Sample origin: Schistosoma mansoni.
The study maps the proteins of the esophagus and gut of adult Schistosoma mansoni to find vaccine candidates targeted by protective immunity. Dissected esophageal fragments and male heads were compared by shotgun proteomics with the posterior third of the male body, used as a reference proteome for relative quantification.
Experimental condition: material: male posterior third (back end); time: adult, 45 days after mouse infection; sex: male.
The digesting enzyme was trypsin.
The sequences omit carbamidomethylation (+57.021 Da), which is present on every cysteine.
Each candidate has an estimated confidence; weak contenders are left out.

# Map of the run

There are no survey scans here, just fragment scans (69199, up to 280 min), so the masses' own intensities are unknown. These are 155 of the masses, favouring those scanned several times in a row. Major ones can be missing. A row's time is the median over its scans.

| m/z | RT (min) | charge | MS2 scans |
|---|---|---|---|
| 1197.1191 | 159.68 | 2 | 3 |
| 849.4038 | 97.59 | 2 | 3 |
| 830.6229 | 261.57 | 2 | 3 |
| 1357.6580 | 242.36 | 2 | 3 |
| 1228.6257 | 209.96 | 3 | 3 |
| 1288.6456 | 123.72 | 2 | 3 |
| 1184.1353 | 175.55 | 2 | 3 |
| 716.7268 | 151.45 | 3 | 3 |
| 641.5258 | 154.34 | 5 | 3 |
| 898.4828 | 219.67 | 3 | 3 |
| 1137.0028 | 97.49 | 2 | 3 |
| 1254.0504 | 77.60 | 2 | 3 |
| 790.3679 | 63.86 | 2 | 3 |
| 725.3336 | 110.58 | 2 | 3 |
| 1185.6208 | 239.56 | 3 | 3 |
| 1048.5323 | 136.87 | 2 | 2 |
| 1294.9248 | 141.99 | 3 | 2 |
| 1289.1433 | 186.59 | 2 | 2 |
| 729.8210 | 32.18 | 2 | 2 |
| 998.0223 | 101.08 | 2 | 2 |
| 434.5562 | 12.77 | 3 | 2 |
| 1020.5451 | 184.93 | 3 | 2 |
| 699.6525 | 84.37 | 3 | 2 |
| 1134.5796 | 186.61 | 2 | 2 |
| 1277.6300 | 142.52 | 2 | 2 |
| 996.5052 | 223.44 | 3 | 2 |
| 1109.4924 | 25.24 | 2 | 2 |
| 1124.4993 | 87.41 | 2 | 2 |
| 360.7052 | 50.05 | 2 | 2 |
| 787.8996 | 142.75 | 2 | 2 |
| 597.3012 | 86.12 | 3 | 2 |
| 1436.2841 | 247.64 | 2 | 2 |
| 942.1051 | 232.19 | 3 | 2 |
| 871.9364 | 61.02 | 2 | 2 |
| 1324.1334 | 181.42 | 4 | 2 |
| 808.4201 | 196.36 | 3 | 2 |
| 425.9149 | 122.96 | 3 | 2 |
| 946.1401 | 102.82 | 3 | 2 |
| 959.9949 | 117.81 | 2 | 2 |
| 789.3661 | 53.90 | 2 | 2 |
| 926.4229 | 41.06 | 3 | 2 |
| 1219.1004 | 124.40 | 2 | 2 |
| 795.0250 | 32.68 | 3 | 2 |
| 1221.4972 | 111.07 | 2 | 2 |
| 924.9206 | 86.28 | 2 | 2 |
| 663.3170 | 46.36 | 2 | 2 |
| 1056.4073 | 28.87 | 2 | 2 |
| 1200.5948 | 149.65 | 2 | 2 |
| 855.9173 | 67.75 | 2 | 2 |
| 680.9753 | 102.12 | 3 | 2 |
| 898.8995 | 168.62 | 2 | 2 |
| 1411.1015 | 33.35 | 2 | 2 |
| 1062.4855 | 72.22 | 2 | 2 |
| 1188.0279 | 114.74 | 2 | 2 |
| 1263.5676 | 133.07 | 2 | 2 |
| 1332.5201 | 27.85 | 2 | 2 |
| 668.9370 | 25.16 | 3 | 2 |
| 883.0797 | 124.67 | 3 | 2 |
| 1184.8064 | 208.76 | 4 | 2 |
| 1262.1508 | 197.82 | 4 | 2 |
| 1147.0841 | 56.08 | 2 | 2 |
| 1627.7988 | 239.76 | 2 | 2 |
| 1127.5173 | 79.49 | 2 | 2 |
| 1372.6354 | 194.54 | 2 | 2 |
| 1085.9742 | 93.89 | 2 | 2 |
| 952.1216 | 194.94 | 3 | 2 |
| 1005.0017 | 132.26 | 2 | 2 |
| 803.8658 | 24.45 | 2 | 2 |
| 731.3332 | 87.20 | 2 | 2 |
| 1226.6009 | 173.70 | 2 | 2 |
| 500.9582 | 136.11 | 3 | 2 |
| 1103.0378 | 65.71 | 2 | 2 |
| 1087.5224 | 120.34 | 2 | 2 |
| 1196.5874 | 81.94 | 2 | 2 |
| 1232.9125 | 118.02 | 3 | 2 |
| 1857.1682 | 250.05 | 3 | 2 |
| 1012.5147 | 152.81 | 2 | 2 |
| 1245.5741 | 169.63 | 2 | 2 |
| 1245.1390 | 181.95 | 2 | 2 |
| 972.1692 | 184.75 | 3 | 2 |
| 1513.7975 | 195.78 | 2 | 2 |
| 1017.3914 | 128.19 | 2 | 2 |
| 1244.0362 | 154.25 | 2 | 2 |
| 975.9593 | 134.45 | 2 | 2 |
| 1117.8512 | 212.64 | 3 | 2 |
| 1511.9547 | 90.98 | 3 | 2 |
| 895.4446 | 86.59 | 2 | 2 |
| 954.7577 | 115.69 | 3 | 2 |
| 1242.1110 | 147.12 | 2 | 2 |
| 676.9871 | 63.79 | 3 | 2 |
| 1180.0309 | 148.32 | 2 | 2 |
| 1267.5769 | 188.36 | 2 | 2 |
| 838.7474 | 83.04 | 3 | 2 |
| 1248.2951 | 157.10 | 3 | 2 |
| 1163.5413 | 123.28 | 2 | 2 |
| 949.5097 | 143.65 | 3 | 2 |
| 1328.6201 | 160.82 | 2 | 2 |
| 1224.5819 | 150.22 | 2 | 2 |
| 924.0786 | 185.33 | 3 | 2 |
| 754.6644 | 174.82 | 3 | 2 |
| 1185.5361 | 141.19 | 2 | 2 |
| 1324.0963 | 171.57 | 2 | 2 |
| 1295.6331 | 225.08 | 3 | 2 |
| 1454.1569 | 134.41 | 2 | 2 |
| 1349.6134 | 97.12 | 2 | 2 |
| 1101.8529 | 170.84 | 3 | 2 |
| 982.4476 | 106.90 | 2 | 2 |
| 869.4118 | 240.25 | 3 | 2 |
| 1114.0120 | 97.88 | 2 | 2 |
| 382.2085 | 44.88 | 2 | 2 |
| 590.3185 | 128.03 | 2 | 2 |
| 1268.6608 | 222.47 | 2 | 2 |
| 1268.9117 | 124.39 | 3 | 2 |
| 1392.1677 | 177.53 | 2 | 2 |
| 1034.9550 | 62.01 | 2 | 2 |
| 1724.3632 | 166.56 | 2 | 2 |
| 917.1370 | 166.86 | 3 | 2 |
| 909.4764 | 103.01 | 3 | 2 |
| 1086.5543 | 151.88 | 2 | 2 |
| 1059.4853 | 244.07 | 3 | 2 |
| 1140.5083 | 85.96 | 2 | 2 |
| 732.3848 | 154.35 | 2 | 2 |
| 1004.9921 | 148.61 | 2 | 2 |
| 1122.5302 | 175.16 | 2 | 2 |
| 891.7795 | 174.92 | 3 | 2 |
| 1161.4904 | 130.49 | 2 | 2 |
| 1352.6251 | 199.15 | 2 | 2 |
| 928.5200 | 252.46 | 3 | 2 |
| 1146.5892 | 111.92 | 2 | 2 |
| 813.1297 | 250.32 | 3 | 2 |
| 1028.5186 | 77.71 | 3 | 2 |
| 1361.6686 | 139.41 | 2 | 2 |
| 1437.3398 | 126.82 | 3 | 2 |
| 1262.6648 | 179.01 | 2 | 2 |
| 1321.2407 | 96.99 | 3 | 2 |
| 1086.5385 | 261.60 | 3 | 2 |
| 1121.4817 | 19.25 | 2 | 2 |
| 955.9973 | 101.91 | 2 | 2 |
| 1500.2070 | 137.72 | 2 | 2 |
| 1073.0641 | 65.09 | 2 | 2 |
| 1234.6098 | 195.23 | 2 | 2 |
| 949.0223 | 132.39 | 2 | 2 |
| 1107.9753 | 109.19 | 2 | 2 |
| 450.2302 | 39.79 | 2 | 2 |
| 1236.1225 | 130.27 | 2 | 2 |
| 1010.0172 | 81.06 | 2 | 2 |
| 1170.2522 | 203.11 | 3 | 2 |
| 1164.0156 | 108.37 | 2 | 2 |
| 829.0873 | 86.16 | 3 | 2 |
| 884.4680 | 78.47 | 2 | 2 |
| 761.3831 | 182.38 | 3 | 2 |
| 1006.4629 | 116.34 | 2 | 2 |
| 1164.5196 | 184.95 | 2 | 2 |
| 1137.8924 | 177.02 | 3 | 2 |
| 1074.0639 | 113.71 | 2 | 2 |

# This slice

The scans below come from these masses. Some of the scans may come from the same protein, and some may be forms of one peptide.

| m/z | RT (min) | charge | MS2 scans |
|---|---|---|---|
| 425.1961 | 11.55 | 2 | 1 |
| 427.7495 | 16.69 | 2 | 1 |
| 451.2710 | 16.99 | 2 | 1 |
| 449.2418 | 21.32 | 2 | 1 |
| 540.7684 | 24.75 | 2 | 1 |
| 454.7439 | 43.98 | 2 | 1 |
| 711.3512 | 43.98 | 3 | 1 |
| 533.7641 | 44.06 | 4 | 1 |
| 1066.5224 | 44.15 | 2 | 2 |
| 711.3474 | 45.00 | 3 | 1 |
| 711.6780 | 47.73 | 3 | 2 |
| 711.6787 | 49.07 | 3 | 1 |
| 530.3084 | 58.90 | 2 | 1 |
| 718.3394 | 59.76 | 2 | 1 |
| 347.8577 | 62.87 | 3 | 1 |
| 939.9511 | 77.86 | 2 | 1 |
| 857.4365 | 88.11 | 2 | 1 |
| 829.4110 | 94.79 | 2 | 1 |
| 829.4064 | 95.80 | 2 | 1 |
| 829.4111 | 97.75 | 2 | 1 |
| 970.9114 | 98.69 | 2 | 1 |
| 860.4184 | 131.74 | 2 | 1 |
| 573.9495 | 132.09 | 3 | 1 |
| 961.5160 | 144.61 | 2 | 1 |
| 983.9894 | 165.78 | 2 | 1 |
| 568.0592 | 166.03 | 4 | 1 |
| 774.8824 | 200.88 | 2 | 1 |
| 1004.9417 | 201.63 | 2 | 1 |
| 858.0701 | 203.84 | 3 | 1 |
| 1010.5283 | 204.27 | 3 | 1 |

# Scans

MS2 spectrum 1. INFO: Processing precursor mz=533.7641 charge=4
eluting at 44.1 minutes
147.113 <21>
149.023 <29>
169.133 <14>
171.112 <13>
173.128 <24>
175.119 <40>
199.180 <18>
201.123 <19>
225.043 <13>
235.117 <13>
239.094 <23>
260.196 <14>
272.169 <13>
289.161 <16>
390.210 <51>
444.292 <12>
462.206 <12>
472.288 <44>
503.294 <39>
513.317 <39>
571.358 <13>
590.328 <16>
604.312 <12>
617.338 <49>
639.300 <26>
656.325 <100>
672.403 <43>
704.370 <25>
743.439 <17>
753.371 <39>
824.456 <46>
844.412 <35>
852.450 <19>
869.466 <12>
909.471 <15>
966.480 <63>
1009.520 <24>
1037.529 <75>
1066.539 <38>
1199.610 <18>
Peptide matches: {"LGPHHNPVGGAYNNSNLTNR": "99%"}
Annotation:
171.112 b2
175.119 y1
235.117 int. PH
289.161 y2
390.210 y3
503.294 y4
617.338 y5
639.300 b6-NH3
656.325 b6
704.370 y6
753.371 b7
824.456 a8
852.450 b8
909.471 b9
966.480 b10
1037.529 b11

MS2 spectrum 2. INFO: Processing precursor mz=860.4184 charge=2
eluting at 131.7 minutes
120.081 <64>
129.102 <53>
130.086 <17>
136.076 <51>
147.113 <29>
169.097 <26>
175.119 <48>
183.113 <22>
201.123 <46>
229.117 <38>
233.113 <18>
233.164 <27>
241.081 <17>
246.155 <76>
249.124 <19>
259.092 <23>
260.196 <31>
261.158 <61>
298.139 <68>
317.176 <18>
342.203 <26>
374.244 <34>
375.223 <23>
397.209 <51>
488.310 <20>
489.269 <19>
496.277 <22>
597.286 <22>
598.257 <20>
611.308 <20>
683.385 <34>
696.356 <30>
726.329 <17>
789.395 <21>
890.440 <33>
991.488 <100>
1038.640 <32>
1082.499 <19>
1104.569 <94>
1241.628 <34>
Peptide matches: {"ETFTHLTTWLEDAR": "99%"}
Annotation:
120.081 Imm-F
175.119 y1
246.155 y2
598.257 b5-H2O
789.395 y6
890.440 y7
991.488 y8
1104.569 y9
1241.628 y10

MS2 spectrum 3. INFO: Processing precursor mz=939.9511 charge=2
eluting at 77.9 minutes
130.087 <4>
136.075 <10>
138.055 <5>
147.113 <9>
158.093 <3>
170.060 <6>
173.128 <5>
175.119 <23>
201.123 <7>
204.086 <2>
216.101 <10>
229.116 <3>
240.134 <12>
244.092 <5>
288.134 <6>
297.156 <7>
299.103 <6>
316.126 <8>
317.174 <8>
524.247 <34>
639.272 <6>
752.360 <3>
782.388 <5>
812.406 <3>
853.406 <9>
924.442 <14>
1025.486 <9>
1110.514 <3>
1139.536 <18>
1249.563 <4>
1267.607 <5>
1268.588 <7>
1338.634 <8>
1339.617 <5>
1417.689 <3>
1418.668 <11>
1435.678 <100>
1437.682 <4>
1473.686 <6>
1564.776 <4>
Peptide matches: {"WEKPAQNTATLDSFDR": "99%"}
Annotation:
158.093 y1-NH3
175.119 y1
201.123 int. LD-CO
229.116 int. LD
288.134 a2
297.156 int. PAQ
316.126 b2
524.247 y4
639.272 y5
752.360 y6
782.388 y14(2+)
853.406 y7
924.442 y8
1025.486 y9
1110.514 b10-NH3
1139.536 y10
1249.563 y11-H2O
1267.607 y11
1338.634 y12
1417.689 y13-H2O
1418.668 y13-NH3
1435.678 y13

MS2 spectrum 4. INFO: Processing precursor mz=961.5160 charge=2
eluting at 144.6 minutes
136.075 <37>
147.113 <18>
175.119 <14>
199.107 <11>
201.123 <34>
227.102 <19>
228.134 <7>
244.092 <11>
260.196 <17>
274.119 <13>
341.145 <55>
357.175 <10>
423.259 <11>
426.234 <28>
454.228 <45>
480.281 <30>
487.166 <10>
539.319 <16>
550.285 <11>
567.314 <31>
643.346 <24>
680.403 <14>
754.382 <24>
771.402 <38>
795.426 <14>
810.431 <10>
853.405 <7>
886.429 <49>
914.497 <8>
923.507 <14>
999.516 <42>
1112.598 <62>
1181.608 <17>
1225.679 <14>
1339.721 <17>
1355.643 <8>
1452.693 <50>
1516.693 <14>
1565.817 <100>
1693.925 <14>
Peptide matches: {"DLKPENILIDQYGYLK": "99%"}
Annotation:
136.075 Imm-Y
147.113 y1
199.107 int. PE-CO
201.123 a2
227.102 int. PE
228.134 int. NI
244.092 int. EN
260.196 y2
341.145 int. PEN
357.175 int. ENI
423.259 y3
454.228 int. PENI
480.281 y4
567.314 b10-H2O(2+)
643.346 y5
754.382 y6-NH3
771.402 y6
810.431 b7
886.429 y7
999.516 y8
1112.598 y9
1225.679 y10
1339.721 y11
1565.817 y13
1693.925 y14

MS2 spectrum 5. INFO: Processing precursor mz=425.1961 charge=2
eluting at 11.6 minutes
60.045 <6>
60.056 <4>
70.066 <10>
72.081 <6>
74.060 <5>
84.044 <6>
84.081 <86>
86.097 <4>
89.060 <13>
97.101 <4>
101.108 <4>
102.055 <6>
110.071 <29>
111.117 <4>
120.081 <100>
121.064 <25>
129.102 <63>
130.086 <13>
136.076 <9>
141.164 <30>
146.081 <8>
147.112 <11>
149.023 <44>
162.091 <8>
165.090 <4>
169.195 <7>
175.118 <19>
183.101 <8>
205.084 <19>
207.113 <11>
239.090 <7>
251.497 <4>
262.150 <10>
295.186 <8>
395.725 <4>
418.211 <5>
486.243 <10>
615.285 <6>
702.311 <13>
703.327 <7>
Peptide matches: {"FSESHSR": "85%", "anything else": "15%"}
Annotation:
60.045 Imm-S
84.044 Imm-E-H2O
102.055 Imm-E
110.071 Imm-H
120.081 Imm-F
175.118 y1
207.113 a2
262.150 y2
486.243 y4
615.285 y5
702.311 y6

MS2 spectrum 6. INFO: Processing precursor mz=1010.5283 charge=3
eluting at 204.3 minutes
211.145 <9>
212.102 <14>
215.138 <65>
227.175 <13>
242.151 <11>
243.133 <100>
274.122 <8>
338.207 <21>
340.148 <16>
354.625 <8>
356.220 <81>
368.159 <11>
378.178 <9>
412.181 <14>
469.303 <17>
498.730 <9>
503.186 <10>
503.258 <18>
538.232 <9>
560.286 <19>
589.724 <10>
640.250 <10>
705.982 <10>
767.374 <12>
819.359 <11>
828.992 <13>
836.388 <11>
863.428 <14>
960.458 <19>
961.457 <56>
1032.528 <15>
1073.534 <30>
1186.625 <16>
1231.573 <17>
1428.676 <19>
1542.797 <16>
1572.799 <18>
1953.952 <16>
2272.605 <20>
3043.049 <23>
Peptide matches: {"EIILLGFYQPNEALNQLISNAQHEFK": "90%"}
Annotation:
212.102 int. PN
215.138 a2
227.175 int. II
242.151 int. QL
243.133 b2
338.207 b3-H2O
356.220 b3
368.159 int. GFY
412.181 int. PNEA
469.303 b4
560.286 y4
960.458 y8
1032.528 y18-NH3(2+)
1073.534 y9
1186.625 y10

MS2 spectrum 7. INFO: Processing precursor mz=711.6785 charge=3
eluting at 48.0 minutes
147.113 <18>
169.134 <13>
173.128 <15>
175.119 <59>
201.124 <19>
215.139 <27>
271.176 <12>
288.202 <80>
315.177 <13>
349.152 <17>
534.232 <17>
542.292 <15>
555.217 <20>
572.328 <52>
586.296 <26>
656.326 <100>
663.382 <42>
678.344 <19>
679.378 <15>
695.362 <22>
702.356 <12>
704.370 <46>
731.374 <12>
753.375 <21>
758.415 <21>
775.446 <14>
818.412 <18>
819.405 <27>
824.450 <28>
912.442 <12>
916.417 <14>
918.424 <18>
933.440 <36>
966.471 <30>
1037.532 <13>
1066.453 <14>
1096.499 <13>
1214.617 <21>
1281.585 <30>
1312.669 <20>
Against scan 1, this peptide measures about 0.99 Da heavier. Recurring here: that scan's b6, b7, b11, y1 and y6.
Peptide matches: {"LGPHHNPVGGAYNN[+0.9840]SNLTNR": "55%", "LGPHHNPVGGAYN[+0.9840]NSNLTNR": "30%", "LGPHHNPVGGAYNNSNLTN[+0.9840]R": "5%"}
These differ only in where the modification sits.
Annotation, assuming the first:
175.119 y1
349.152 int. AYN
542.292 b5
656.326 b6
704.370 y6
753.375 b7
819.405 y7
916.417 y8-NH3
933.440 y8
1037.532 b11
1096.499 y9
1281.585 y12

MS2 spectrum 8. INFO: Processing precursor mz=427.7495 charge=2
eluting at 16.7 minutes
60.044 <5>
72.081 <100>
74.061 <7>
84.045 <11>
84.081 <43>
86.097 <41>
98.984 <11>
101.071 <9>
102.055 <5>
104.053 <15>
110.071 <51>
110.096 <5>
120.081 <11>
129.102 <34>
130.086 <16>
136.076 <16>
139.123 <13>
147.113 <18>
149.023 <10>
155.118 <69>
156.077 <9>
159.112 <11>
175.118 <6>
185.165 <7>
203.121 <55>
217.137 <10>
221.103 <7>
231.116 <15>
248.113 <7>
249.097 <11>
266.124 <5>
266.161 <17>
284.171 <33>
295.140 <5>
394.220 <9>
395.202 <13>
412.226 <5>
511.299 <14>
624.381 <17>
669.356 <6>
Peptide matches: {"VMLVQHK": "99%"}
Annotation:
72.081 Imm-V
84.045 Imm-Q-NH3
84.081 Imm-K-NH3
86.097 Imm-L/I
101.071 Imm-Q
104.053 Imm-M
110.071 Imm-H
129.102 y1-H2O
130.086 y1-NH3
147.113 y1
203.121 a2
231.116 b2
266.124 int. QH
266.161 y2-H2O
284.171 y2
394.220 y3-H2O
395.202 y3-NH3
412.226 y3
511.299 y4
624.381 y5

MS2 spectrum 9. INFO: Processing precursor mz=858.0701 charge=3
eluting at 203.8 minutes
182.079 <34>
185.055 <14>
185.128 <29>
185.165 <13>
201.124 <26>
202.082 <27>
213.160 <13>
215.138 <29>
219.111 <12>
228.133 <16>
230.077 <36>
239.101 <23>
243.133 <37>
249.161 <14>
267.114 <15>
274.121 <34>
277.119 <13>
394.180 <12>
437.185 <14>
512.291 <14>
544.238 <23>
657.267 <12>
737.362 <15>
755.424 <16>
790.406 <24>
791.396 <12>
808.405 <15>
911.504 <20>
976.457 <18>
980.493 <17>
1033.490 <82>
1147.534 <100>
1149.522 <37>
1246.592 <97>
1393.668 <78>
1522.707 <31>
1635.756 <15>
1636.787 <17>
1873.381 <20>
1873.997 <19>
Peptide matches: {"DNSNLYMVLEFVNGGEMFSHLR": "90%"}
Annotation:
185.165 int. VL-CO
202.082 a2
213.160 int. VL
215.138 int. LE-CO
228.133 int. NL
230.077 b2
243.133 int. LE
277.119 int. EF
394.180 int. YMV
512.291 y4
544.238 b5
790.406 y6
976.457 y8
1033.490 y9
1147.534 y10
1246.592 y11
1393.668 y12
1522.707 y13
1635.756 b15-H2O

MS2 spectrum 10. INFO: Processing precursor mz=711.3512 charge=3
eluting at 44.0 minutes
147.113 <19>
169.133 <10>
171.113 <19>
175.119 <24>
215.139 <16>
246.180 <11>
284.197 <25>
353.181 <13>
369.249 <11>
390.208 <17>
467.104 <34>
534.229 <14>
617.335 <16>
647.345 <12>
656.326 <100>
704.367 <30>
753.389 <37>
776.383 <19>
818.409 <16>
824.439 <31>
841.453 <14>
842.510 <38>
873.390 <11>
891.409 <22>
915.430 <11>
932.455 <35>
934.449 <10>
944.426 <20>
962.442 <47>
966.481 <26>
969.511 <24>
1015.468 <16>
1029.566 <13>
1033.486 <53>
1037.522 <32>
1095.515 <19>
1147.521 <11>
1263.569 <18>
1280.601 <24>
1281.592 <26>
Same neutral mass as scan 1, in a different charge state and at about the same time. Recurring here: that scan's b2, b6, b10, b11, y1, y3, y5 and y6.
Peptide matches: {"LGPHHNPVGGAYNNSNLTNR": "99%"}
Annotation:
171.113 b2
175.119 y1
215.139 int. LT
390.208 y3
617.335 y5
656.326 b6
704.367 y6
818.409 y7
915.430 y8-NH3
932.455 y8
966.481 b10
1037.522 b11
1095.515 y9
1263.569 y12-NH3
1280.601 y12

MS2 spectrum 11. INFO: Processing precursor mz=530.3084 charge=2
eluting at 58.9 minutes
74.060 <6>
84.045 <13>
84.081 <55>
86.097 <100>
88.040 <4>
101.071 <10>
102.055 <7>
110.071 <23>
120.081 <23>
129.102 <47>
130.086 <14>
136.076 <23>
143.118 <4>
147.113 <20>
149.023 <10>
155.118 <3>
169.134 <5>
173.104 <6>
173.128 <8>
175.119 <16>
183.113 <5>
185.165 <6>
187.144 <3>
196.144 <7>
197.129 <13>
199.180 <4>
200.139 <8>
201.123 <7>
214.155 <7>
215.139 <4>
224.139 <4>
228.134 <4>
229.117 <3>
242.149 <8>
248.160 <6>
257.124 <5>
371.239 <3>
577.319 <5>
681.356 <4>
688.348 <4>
Peptide matches: {"QLLQTDLTK": "99%"}
Annotation:
74.060 Imm-T
84.045 Imm-Q-NH3
84.081 Imm-K-NH3
86.097 Imm-L/I
88.040 Imm-D
101.071 a1
129.102 y1-H2O
130.086 y1-NH3
147.113 y1
214.155 a2
224.139 b2-H2O
242.149 b2
248.160 y2
577.319 y5
681.356 b6-H2O
688.348 y6-NH3

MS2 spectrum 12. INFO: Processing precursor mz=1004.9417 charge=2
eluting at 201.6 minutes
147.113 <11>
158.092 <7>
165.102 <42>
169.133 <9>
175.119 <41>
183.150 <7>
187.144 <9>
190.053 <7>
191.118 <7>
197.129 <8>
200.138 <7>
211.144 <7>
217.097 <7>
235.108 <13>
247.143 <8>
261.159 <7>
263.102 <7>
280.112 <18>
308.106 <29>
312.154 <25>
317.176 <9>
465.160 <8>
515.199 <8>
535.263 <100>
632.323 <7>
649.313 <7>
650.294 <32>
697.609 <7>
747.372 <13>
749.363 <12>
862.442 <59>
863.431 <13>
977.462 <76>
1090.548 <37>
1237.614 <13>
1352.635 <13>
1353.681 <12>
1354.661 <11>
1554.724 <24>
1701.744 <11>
Peptide matches: {"FCFSDDFIDLVDSCLR": "99%"}
Annotation:
158.092 y1-NH3
175.119 y1
217.097 int. FS-H2O
235.108 int. FS
261.159 int. FI
263.102 int. DF
280.112 a2
308.106 b2
465.160 int. FSDD
535.263 y4
650.294 y5
749.363 y6
862.442 y7
977.462 y8
1090.548 y9
1237.614 y10
1352.635 y11
1554.724 y13

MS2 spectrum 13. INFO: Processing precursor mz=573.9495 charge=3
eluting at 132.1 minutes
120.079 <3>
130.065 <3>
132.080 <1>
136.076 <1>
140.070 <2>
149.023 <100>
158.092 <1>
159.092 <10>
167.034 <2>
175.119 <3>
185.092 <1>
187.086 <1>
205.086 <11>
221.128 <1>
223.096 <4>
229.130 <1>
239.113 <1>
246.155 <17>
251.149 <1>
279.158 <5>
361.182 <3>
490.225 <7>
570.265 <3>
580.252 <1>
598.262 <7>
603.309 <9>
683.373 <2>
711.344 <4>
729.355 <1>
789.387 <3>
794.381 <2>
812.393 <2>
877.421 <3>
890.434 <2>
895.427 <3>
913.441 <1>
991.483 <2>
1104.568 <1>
Same neutral mass as scan 2, at another charge and at about the same time. Recurring here: scan 2's y1, y2, y6, y7, y8 and y9.
Peptide matches: {"ETFTHLTTWLEDAR": "99%"}
Annotation:
120.079 Imm-F
158.092 y1-NH3
159.092 Imm-W
175.119 y1
229.130 y2-NH3
246.155 y2
361.182 y3
490.225 y4
598.262 b5-H2O
603.309 y5
711.344 b6-H2O
729.355 b6
789.387 y6
812.393 b7-H2O
890.434 y7
913.441 b8-H2O
991.483 y8
1104.568 y9

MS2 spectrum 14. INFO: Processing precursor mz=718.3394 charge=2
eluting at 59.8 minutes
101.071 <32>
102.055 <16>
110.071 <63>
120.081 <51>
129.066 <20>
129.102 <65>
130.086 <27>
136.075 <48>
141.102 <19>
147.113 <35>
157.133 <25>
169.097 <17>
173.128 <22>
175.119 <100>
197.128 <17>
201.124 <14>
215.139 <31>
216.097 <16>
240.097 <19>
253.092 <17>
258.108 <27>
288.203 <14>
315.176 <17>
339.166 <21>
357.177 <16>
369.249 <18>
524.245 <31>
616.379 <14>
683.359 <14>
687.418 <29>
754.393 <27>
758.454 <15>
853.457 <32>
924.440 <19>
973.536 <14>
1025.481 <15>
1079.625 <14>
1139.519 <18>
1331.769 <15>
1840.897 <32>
Against scan 3, the neutral mass is about 443.22 Da lighter. The peaks in common include that scan's y1, y4, y8 and y9.
Peptide matches: {"PAQNTATLDSFDR": "99%"}
Annotation:
101.071 Imm-Q
120.081 Imm-F
141.102 a2
169.097 b2
175.119 y1
524.245 y4
924.440 y8
1025.481 y9

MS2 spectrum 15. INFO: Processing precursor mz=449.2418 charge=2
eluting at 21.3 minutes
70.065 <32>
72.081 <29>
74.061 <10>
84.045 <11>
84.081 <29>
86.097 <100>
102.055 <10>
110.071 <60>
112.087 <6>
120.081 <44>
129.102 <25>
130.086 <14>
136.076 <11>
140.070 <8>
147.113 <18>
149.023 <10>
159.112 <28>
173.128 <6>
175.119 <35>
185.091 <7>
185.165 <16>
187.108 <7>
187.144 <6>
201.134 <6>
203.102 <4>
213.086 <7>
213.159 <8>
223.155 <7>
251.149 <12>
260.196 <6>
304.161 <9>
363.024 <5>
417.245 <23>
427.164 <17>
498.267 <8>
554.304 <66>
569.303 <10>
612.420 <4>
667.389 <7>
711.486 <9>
Peptide matches: {"ETIHLER": "90%"}
Annotation:
74.061 Imm-T
84.045 Imm-E-H2O
86.097 Imm-L/I
102.055 a1
110.071 Imm-H
112.087 Imm-R-NH3
175.119 y1
203.102 a2
213.086 b2-H2O
223.155 int. IH-CO
251.149 int. IH
304.161 y2
417.245 y3
554.304 y4
667.389 y5

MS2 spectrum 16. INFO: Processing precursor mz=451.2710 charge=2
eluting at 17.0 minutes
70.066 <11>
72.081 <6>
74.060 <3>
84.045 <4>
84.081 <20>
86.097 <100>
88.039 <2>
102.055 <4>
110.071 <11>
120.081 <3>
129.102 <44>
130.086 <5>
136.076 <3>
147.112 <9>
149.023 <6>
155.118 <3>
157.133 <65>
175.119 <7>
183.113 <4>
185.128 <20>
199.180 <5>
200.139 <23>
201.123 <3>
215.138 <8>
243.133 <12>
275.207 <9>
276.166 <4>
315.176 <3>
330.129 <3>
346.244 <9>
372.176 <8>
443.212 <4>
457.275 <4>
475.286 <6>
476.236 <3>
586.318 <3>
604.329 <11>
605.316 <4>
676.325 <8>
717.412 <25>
Peptide matches: {"ALLEEAKK": "99%"}
Annotation:
84.045 Imm-E-H2O
84.081 Imm-K-NH3
86.097 Imm-L/I
102.055 Imm-E
129.102 y1-H2O
130.086 y1-NH3
147.112 y1
157.133 a2
185.128 b2
200.139 int. AK
215.138 int. LE-CO
243.133 int. LE
275.207 y2
330.129 int. EEA
346.244 y3
372.176 int. LEE
443.212 int. LEEA
457.275 y4-H2O
475.286 y4
586.318 y5-H2O
604.329 y5
717.412 y6

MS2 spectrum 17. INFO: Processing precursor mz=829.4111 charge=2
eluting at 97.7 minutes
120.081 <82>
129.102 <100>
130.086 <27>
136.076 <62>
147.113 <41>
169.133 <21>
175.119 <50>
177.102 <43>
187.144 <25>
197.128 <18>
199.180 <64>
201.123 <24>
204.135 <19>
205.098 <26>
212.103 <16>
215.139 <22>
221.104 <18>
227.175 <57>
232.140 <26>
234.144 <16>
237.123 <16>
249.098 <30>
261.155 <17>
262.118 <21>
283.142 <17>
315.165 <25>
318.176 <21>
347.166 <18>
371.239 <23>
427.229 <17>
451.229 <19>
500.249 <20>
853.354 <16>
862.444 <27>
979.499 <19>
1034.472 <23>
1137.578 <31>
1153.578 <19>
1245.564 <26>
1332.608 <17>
Peptide matches: {"[-17.0265]-QHSSSNM[+15.9949]VIMLIGNK": "50%", "[-17.0265]-QHSSSNMVIM[+15.9949]LIGNK": "40%"}
These differ only in where the modification sits.
Annotation, assuming the first:
129.102 y1-H2O
130.086 y1-NH3
147.113 y1
221.104 a2
249.098 b2
261.155 y2
318.176 y3

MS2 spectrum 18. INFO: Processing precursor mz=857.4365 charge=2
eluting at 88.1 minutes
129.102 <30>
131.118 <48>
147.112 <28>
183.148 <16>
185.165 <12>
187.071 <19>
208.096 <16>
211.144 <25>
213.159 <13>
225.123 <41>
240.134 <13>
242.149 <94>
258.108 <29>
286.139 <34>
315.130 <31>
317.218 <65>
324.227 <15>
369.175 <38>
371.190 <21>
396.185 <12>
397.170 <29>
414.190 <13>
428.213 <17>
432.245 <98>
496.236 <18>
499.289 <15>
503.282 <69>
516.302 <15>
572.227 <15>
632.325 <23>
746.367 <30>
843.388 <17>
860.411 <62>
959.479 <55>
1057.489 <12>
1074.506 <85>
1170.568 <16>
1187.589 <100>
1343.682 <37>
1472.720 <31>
Peptide matches: {"IQEGVLDVNNEAN[+0.9840]GIK": "99%"}
Annotation:
129.102 y1-H2O
147.112 y1
185.165 int. VL-CO
187.071 int. EG
213.159 int. VL
225.123 b2-NH3
242.149 b2
258.108 int. QE
286.139 int. EGV
315.130 int. QEG
317.218 y3
371.190 b3
428.213 b4
432.245 y4
503.282 y5
632.325 y6
746.367 y7
843.388 y8-NH3
860.411 y8
959.479 y9
1074.506 y10
1170.568 y11-NH3
1187.589 y11
1343.682 y13
1472.720 y14

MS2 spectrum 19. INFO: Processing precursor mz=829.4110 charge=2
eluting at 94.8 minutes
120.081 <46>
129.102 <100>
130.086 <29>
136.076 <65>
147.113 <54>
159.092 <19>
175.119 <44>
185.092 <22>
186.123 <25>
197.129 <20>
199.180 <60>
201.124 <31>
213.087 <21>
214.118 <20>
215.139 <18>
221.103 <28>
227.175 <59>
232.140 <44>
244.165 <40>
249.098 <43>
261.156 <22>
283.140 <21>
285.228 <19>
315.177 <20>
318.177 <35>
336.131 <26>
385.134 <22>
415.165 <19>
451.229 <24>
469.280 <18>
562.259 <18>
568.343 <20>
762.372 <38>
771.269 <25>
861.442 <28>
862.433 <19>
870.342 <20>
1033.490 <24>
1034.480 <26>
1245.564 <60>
Peptide matches: {"[-17.0265]-QHSSSNM[+15.9949]VIMLIGNK": "85%", "anything else": "15%"}
Annotation:
129.102 y1-H2O
130.086 y1-NH3
147.113 y1
221.103 a2
249.098 b2
261.156 y2
318.177 y3
336.131 b3
771.269 b7
870.342 b8

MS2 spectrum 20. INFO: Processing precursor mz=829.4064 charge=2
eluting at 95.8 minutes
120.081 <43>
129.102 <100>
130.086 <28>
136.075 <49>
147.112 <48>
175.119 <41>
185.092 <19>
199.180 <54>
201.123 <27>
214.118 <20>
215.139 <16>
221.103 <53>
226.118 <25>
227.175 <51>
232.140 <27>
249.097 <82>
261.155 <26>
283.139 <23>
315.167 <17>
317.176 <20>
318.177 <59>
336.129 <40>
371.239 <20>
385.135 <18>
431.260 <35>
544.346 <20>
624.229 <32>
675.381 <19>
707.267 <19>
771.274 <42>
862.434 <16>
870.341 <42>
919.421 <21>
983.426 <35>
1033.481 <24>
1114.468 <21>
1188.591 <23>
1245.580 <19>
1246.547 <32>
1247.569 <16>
Same precursor as scan 19. Recurring here: that scan's b2, b3, b7, b8, y1, y2 and y3.
Peptide matches: {"[-17.0265]-QHSSSNM[+15.9949]VIMLIGNK": "99%"}
Annotation:
129.102 y1-H2O
130.086 y1-NH3
147.112 y1
199.180 int. LI-CO
221.103 a2
227.175 int. LI
249.097 b2
261.155 y2
318.177 y3
336.129 b3
431.260 y4
544.346 y5
624.229 b6
675.381 y6
771.274 b7
870.341 b8
919.421 b9-CH4SO
983.426 b9
1114.468 b10

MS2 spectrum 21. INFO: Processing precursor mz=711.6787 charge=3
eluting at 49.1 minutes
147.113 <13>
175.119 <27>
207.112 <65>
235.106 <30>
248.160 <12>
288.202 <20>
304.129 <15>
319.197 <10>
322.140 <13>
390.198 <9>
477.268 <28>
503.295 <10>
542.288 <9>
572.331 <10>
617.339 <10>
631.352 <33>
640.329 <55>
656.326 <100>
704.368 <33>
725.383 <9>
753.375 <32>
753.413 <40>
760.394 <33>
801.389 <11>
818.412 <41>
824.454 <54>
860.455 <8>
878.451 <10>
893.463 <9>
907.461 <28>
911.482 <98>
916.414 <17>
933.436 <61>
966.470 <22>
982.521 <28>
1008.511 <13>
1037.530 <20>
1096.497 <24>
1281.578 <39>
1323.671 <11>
Compared with scan 10, the neutral mass is about 0.98 Da heavier. The peaks in common include that scan's b6, b11, y1, y5, y6 and y7. Shifted by that mass: that scan's y8 to 933.436, y9 to 1096.497, y12 to 1281.578.
Peptide matches: {"LGPHHNPVGGAYN[+0.9840]NSNLTNR": "98%"}
Annotation:
175.119 y1
503.295 y4
542.288 b5
617.339 y5
656.326 b6
704.368 y6
725.383 a7
753.375 b7
801.389 y7-NH3
818.412 y7
916.414 y8-NH3
933.436 y8
1037.530 b11
1096.497 y9
1281.578 y12

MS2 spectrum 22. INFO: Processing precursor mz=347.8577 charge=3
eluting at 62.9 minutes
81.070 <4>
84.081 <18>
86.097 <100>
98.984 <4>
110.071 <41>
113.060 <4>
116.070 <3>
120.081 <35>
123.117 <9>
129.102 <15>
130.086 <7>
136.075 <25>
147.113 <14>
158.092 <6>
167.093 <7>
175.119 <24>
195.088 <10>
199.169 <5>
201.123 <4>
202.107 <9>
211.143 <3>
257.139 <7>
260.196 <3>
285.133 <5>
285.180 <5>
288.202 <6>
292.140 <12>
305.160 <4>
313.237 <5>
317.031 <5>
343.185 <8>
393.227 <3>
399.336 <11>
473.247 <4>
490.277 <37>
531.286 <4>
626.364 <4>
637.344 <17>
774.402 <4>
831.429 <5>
Peptide matches: {"IPGHFPAFR": "99%"}
Annotation:
86.097 Imm-L/I
110.071 Imm-H
120.081 Imm-F
158.092 y1-NH3
167.093 int. GH-CO
175.119 y1
195.088 int. GH
211.143 b2
257.139 int. HF-CO
285.133 int. HF
292.140 int. PGH
305.160 y2-NH3
393.227 y3
473.247 y4-NH3
490.277 y4
637.344 y5
774.402 y6
831.429 y7

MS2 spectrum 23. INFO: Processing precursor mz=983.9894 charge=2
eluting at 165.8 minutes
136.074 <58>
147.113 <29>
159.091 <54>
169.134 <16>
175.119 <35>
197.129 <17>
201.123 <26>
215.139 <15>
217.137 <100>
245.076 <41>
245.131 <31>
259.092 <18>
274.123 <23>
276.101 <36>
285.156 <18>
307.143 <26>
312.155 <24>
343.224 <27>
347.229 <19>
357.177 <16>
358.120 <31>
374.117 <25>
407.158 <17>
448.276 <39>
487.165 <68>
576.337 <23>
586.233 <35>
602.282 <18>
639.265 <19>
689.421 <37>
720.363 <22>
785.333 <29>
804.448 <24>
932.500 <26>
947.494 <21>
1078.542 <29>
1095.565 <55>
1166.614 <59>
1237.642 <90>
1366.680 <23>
Peptide matches: not identified

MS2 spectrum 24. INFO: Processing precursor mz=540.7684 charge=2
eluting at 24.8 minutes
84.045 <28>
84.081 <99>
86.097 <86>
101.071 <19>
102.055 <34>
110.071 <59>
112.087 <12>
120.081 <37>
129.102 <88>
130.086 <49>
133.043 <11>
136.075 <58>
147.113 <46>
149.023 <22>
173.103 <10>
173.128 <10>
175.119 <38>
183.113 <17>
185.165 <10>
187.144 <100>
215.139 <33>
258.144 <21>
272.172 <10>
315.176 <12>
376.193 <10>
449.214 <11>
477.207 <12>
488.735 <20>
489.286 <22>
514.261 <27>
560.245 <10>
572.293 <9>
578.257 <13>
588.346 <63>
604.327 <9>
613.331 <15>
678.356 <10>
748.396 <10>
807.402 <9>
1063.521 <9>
Peptide matches: {"[-17.0265]-QVEHTLNEK": "90%"}
Annotation:
84.045 a1
84.081 Imm-K-NH3
86.097 Imm-L/I
101.071 Imm-Q
102.055 Imm-E
110.071 Imm-H
129.102 y1-H2O
130.086 y1-NH3
147.113 y1
183.113 a2
258.144 y2-H2O
449.214 a4
477.207 b4
560.245 b5-H2O
578.257 b5
604.327 y5

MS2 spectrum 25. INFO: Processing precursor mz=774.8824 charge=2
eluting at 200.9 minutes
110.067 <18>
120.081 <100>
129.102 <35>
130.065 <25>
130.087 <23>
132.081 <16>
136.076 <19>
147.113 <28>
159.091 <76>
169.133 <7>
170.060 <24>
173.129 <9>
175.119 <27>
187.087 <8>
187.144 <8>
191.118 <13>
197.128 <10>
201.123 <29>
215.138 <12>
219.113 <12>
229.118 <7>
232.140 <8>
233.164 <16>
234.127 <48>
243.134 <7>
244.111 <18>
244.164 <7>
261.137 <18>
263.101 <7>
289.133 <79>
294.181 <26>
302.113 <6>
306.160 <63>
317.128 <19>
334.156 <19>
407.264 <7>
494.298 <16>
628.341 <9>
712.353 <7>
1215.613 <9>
Peptide matches: {"WFATTDWFSIFK": "90%"}
Annotation:
120.081 Imm-F
129.102 y1-H2O
130.087 y1-NH3
147.113 y1
159.091 Imm-W
173.129 int. SI-CO
191.118 int. FA-CO
201.123 int. SI
219.113 int. FA
294.181 y2
302.113 int. DW
306.160 a2
334.156 b2
407.264 y3
494.298 y4
1215.613 y10

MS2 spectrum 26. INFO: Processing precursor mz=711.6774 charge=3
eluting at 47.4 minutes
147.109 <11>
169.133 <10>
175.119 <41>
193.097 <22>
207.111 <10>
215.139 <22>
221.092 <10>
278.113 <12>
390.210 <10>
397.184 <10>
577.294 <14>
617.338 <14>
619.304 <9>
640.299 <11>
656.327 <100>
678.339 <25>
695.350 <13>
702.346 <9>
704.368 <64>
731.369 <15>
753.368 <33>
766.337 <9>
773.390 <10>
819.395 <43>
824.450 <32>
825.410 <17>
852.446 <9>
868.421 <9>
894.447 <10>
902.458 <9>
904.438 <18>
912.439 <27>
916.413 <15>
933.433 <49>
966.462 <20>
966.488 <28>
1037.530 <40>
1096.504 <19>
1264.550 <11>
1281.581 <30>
Same precursor as scan 21, but 2 min earlier. A modification may sit on another residue here, which would move the fragments between the two sites. Shared peaks include that scan's b6, b11, y1, y5, y6, y8, y9 and y12.
Peptide matches: {"LGPHHNPVGGAYNN[+0.9840]SNLTNR": "98%"}
Annotation:
175.119 y1
215.139 int. LT
278.113 int. YN
390.210 y3
617.338 y5
656.327 b6
704.368 y6
819.395 y7
824.450 a8
852.446 b8
916.413 y8-NH3
933.433 y8
966.488 b10
1037.530 b11
1096.504 y9
1264.550 y12-NH3
1281.581 y12

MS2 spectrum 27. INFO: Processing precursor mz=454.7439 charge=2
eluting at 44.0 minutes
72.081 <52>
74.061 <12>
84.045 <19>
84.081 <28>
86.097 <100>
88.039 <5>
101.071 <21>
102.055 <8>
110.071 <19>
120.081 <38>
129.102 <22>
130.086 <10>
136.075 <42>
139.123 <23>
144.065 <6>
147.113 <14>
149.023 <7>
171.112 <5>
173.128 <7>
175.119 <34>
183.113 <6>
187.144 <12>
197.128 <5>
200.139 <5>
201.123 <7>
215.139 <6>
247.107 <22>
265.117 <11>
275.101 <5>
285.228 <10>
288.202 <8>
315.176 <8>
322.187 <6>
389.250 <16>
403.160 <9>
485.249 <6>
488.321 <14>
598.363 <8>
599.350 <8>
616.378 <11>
Peptide matches: {"EYQVTLR": "90%"}
Annotation:
72.081 Imm-V
74.061 Imm-T
84.045 Imm-E-H2O
86.097 Imm-L/I
101.071 Imm-Q
102.055 a1
136.075 Imm-Y
173.128 int. VT-CO
175.119 y1
183.113 int. VT-H2O
187.144 int. TL-CO
197.128 int. TL-H2O
201.123 int. VT
215.139 int. TL
265.117 a2
275.101 b2-H2O
288.202 y2
389.250 y3
403.160 b3-H2O
488.321 y4
598.363 y5-H2O
599.350 y5-NH3
616.378 y5

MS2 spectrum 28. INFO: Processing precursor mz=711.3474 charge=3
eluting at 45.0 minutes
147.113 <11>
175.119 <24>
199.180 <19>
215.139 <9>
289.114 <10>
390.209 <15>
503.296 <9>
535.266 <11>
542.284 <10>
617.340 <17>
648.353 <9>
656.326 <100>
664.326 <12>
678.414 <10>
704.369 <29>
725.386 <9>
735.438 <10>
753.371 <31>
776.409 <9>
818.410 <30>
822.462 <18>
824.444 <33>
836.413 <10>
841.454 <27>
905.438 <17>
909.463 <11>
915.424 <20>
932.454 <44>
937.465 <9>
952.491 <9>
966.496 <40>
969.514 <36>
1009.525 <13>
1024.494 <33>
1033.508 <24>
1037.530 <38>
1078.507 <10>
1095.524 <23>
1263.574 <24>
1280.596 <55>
Same neutral mass as scan 1, at another charge. Shared peaks include scan 1's b9, b10, b11, y1, y3, y4, y5 and y6.
Peptide matches: {"LGPHHNPVGGAYNNSNLTNR": "99%"}
Annotation:
175.119 y1
215.139 int. LT
390.209 y3
503.296 y4
542.284 b5
617.340 y5
656.326 b6
704.369 y6
725.386 a7
753.371 b7
818.410 y7
909.463 b9
915.424 y8-NH3
932.454 y8
966.496 b10
1037.530 b11
1095.524 y9
1263.574 y12-NH3
1280.596 y12
Probable co-eluting peptide: SSNVQEQINM[+15.9949]VR/2 at m/z 710.84, with b3 289.114, y4 535.266, y5 648.353, y6 776.409, y8 1033.508

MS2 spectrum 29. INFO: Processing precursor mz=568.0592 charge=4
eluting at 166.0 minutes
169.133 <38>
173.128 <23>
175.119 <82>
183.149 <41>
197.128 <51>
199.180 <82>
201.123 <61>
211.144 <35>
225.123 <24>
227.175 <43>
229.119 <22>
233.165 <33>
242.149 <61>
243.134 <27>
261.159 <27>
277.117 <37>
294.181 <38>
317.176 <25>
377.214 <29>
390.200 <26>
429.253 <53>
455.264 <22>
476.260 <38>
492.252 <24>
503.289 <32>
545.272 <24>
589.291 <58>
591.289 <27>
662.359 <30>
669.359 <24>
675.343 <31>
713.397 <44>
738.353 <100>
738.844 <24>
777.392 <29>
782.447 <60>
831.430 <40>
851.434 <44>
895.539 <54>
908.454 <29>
Peptide matches: none found

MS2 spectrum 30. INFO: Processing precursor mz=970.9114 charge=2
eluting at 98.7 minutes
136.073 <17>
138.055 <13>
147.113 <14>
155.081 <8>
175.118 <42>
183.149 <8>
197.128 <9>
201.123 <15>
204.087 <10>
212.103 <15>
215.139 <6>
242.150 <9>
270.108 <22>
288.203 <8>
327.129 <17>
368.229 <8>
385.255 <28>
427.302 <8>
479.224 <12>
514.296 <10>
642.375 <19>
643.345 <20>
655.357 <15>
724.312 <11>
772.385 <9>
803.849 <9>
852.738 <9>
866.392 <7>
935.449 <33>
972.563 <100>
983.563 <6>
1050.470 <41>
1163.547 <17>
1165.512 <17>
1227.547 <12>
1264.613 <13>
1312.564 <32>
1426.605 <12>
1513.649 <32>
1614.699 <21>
Peptide matches: {"GPGDTSNFDDYEEEPLR": "99%"}
Annotation:
136.073 Imm-Y
155.081 b2
175.118 y1
212.103 b3
270.108 int. PGD
288.203 y2
327.129 b4
368.229 y3-NH3
385.255 y3
514.296 y4
643.345 y5
772.385 y6
935.449 y7
1050.470 y8
1165.512 y9
1312.564 y10
1426.605 y11
1513.649 y12
1614.699 y13

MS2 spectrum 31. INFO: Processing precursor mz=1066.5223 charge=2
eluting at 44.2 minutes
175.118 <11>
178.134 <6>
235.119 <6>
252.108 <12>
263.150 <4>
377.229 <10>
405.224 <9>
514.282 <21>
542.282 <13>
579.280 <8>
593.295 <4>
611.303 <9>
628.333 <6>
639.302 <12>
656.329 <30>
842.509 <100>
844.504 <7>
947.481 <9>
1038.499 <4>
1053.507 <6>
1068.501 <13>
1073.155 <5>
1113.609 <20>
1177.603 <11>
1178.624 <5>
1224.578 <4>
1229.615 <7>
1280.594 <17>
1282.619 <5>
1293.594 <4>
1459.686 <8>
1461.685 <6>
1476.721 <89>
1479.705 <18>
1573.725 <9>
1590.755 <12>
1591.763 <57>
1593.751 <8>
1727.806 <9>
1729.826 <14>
Same neutral mass as scan 10, at another charge and at about the same time. The peaks in common include that scan's b6, y1 and y12.
Peptide matches: {"LGPHHNPVGGAYNNSNLTNR": "90%"}
Annotation:
175.118 y1
377.229 a4
405.224 b4
542.282 b5
628.333 a6
639.302 b6-NH3
656.329 b6
1280.594 y12
1459.686 y14-NH3
1476.721 y14
1573.725 y15-NH3
1590.755 y15
1727.806 y16

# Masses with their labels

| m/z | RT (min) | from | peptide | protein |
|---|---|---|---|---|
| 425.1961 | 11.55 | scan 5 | FSESHSR | cAMP-dependent protein kinase (C7DPD5) |
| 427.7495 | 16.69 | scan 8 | VMLVQHK | cAMP-dependent protein kinase (C7DPD5) |
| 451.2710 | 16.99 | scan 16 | ALLEEAKK | cAMP-dependent protein kinase (C7DPD5) |
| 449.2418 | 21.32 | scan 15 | ETIHLER | Putative mannose-1-phosphate guanyltransferase (G4V8W3) |
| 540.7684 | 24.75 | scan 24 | [-17.0265]-QVEHTLNEK | cAMP-dependent protein kinase (C7DPD5) |
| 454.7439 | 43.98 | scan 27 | EYQVTLR | - |
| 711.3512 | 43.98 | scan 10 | LGPHHNPVGGAYNNSNLTNR | Putative rab-2,4,14 (G4VRU0) |
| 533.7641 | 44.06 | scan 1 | LGPHHNPVGGAYNNSNLTNR | Putative rab-2,4,14 (G4VRU0) |
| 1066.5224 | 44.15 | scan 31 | LGPHHNPVGGAYNNSNLTNR | Putative rab-2,4,14 (G4VRU0) |
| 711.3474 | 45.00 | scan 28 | LGPHHNPVGGAYNNSNLTNR | Putative rab-2,4,14 (G4VRU0) |
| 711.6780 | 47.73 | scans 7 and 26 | LGPHHNPVGGAYNN[+0.9840]SNLTNR | Putative rab-2,4,14 (G4VRU0) |
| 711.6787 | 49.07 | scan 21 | LGPHHNPVGGAYN[+0.9840]NSNLTNR | Putative rab-2,4,14 (G4VRU0) |
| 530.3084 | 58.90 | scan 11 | QLLQTDLTK | a variant or close relative of cAMP-dependent protein kinase (C7DPD5) |
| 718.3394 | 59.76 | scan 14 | PAQNTATLDSFDR | cAMP-dependent protein kinase (C7DPD5) |
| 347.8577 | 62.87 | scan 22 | IPGHFPAFR | LLGL domain-containing protein (A0A5K4F378) |
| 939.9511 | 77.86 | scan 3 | WEKPAQNTATLDSFDR | cAMP-dependent protein kinase (C7DPD5) |
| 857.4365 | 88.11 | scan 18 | IQEGVLDVNNEAN[+0.9840]GIK | Putative rab-2,4,14 (G4VRU0) |
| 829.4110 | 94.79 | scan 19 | [-17.0265]-QHSSSNM[+15.9949]VIMLIGNK | Putative rab-2,4,14 (G4VRU0) |
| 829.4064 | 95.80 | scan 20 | [-17.0265]-QHSSSNM[+15.9949]VIMLIGNK | Putative rab-2,4,14 (G4VRU0) |
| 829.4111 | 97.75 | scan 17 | [-17.0265]-QHSSSNM[+15.9949]VIMLIGNK (site uncertain) | Putative rab-2,4,14 (G4VRU0) |
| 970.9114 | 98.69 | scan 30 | GPGDTSNFDDYEEEPLR | a variant or close relative of cAMP-dependent protein kinase (C7DPD5) |
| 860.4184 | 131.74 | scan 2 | ETFTHLTTWLEDAR | Putative rab-2,4,14 (G4VRU0) |
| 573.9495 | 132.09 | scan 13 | ETFTHLTTWLEDAR | Putative rab-2,4,14 (G4VRU0) |
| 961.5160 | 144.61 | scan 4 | DLKPENILIDQYGYLK | cAMP-dependent protein kinase (C7DPD5) |
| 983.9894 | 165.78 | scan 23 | unlabelled | - |
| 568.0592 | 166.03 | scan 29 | unlabelled | - |
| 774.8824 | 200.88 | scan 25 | WFATTDWFSIFK | cAMP-dependent protein kinase (C7DPD5) |
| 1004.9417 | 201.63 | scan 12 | FCFSDDFIDLVDSCLR | mitogen-activated protein kinase kinase (A0A3Q0KDI9) |
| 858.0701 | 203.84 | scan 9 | DNSNLYMVLEFVNGGEMFSHLR | cAMP-dependent protein kinase (C7DPD5) |
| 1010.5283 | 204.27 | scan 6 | EIILLGFYQPNEALNQLISNAQHEFK | Putative mannose-1-phosphate guanyltransferase (G4V8W3) |

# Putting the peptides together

- Scans 1, 2, 7, 10, 13, 17, 18, 19, 20, 21, 26, 28 and 31: 4 peptides of Putative rab-2,4,14 (G4VRU0). These scans cover residues 92-120 and 171-206 of its 213 residues.
- Scans 3, 4, 5, 8, 9, 11, 14, 16, 24, 25 and 30: 11 peptides of cAMP-dependent protein kinase (C7DPD5) or of its close relatives.
- Scans 6 and 15: 2 peptides of Putative mannose-1-phosphate guanyltransferase (G4V8W3). These scans cover residues 65-90 and 230-236 of its 461 residues.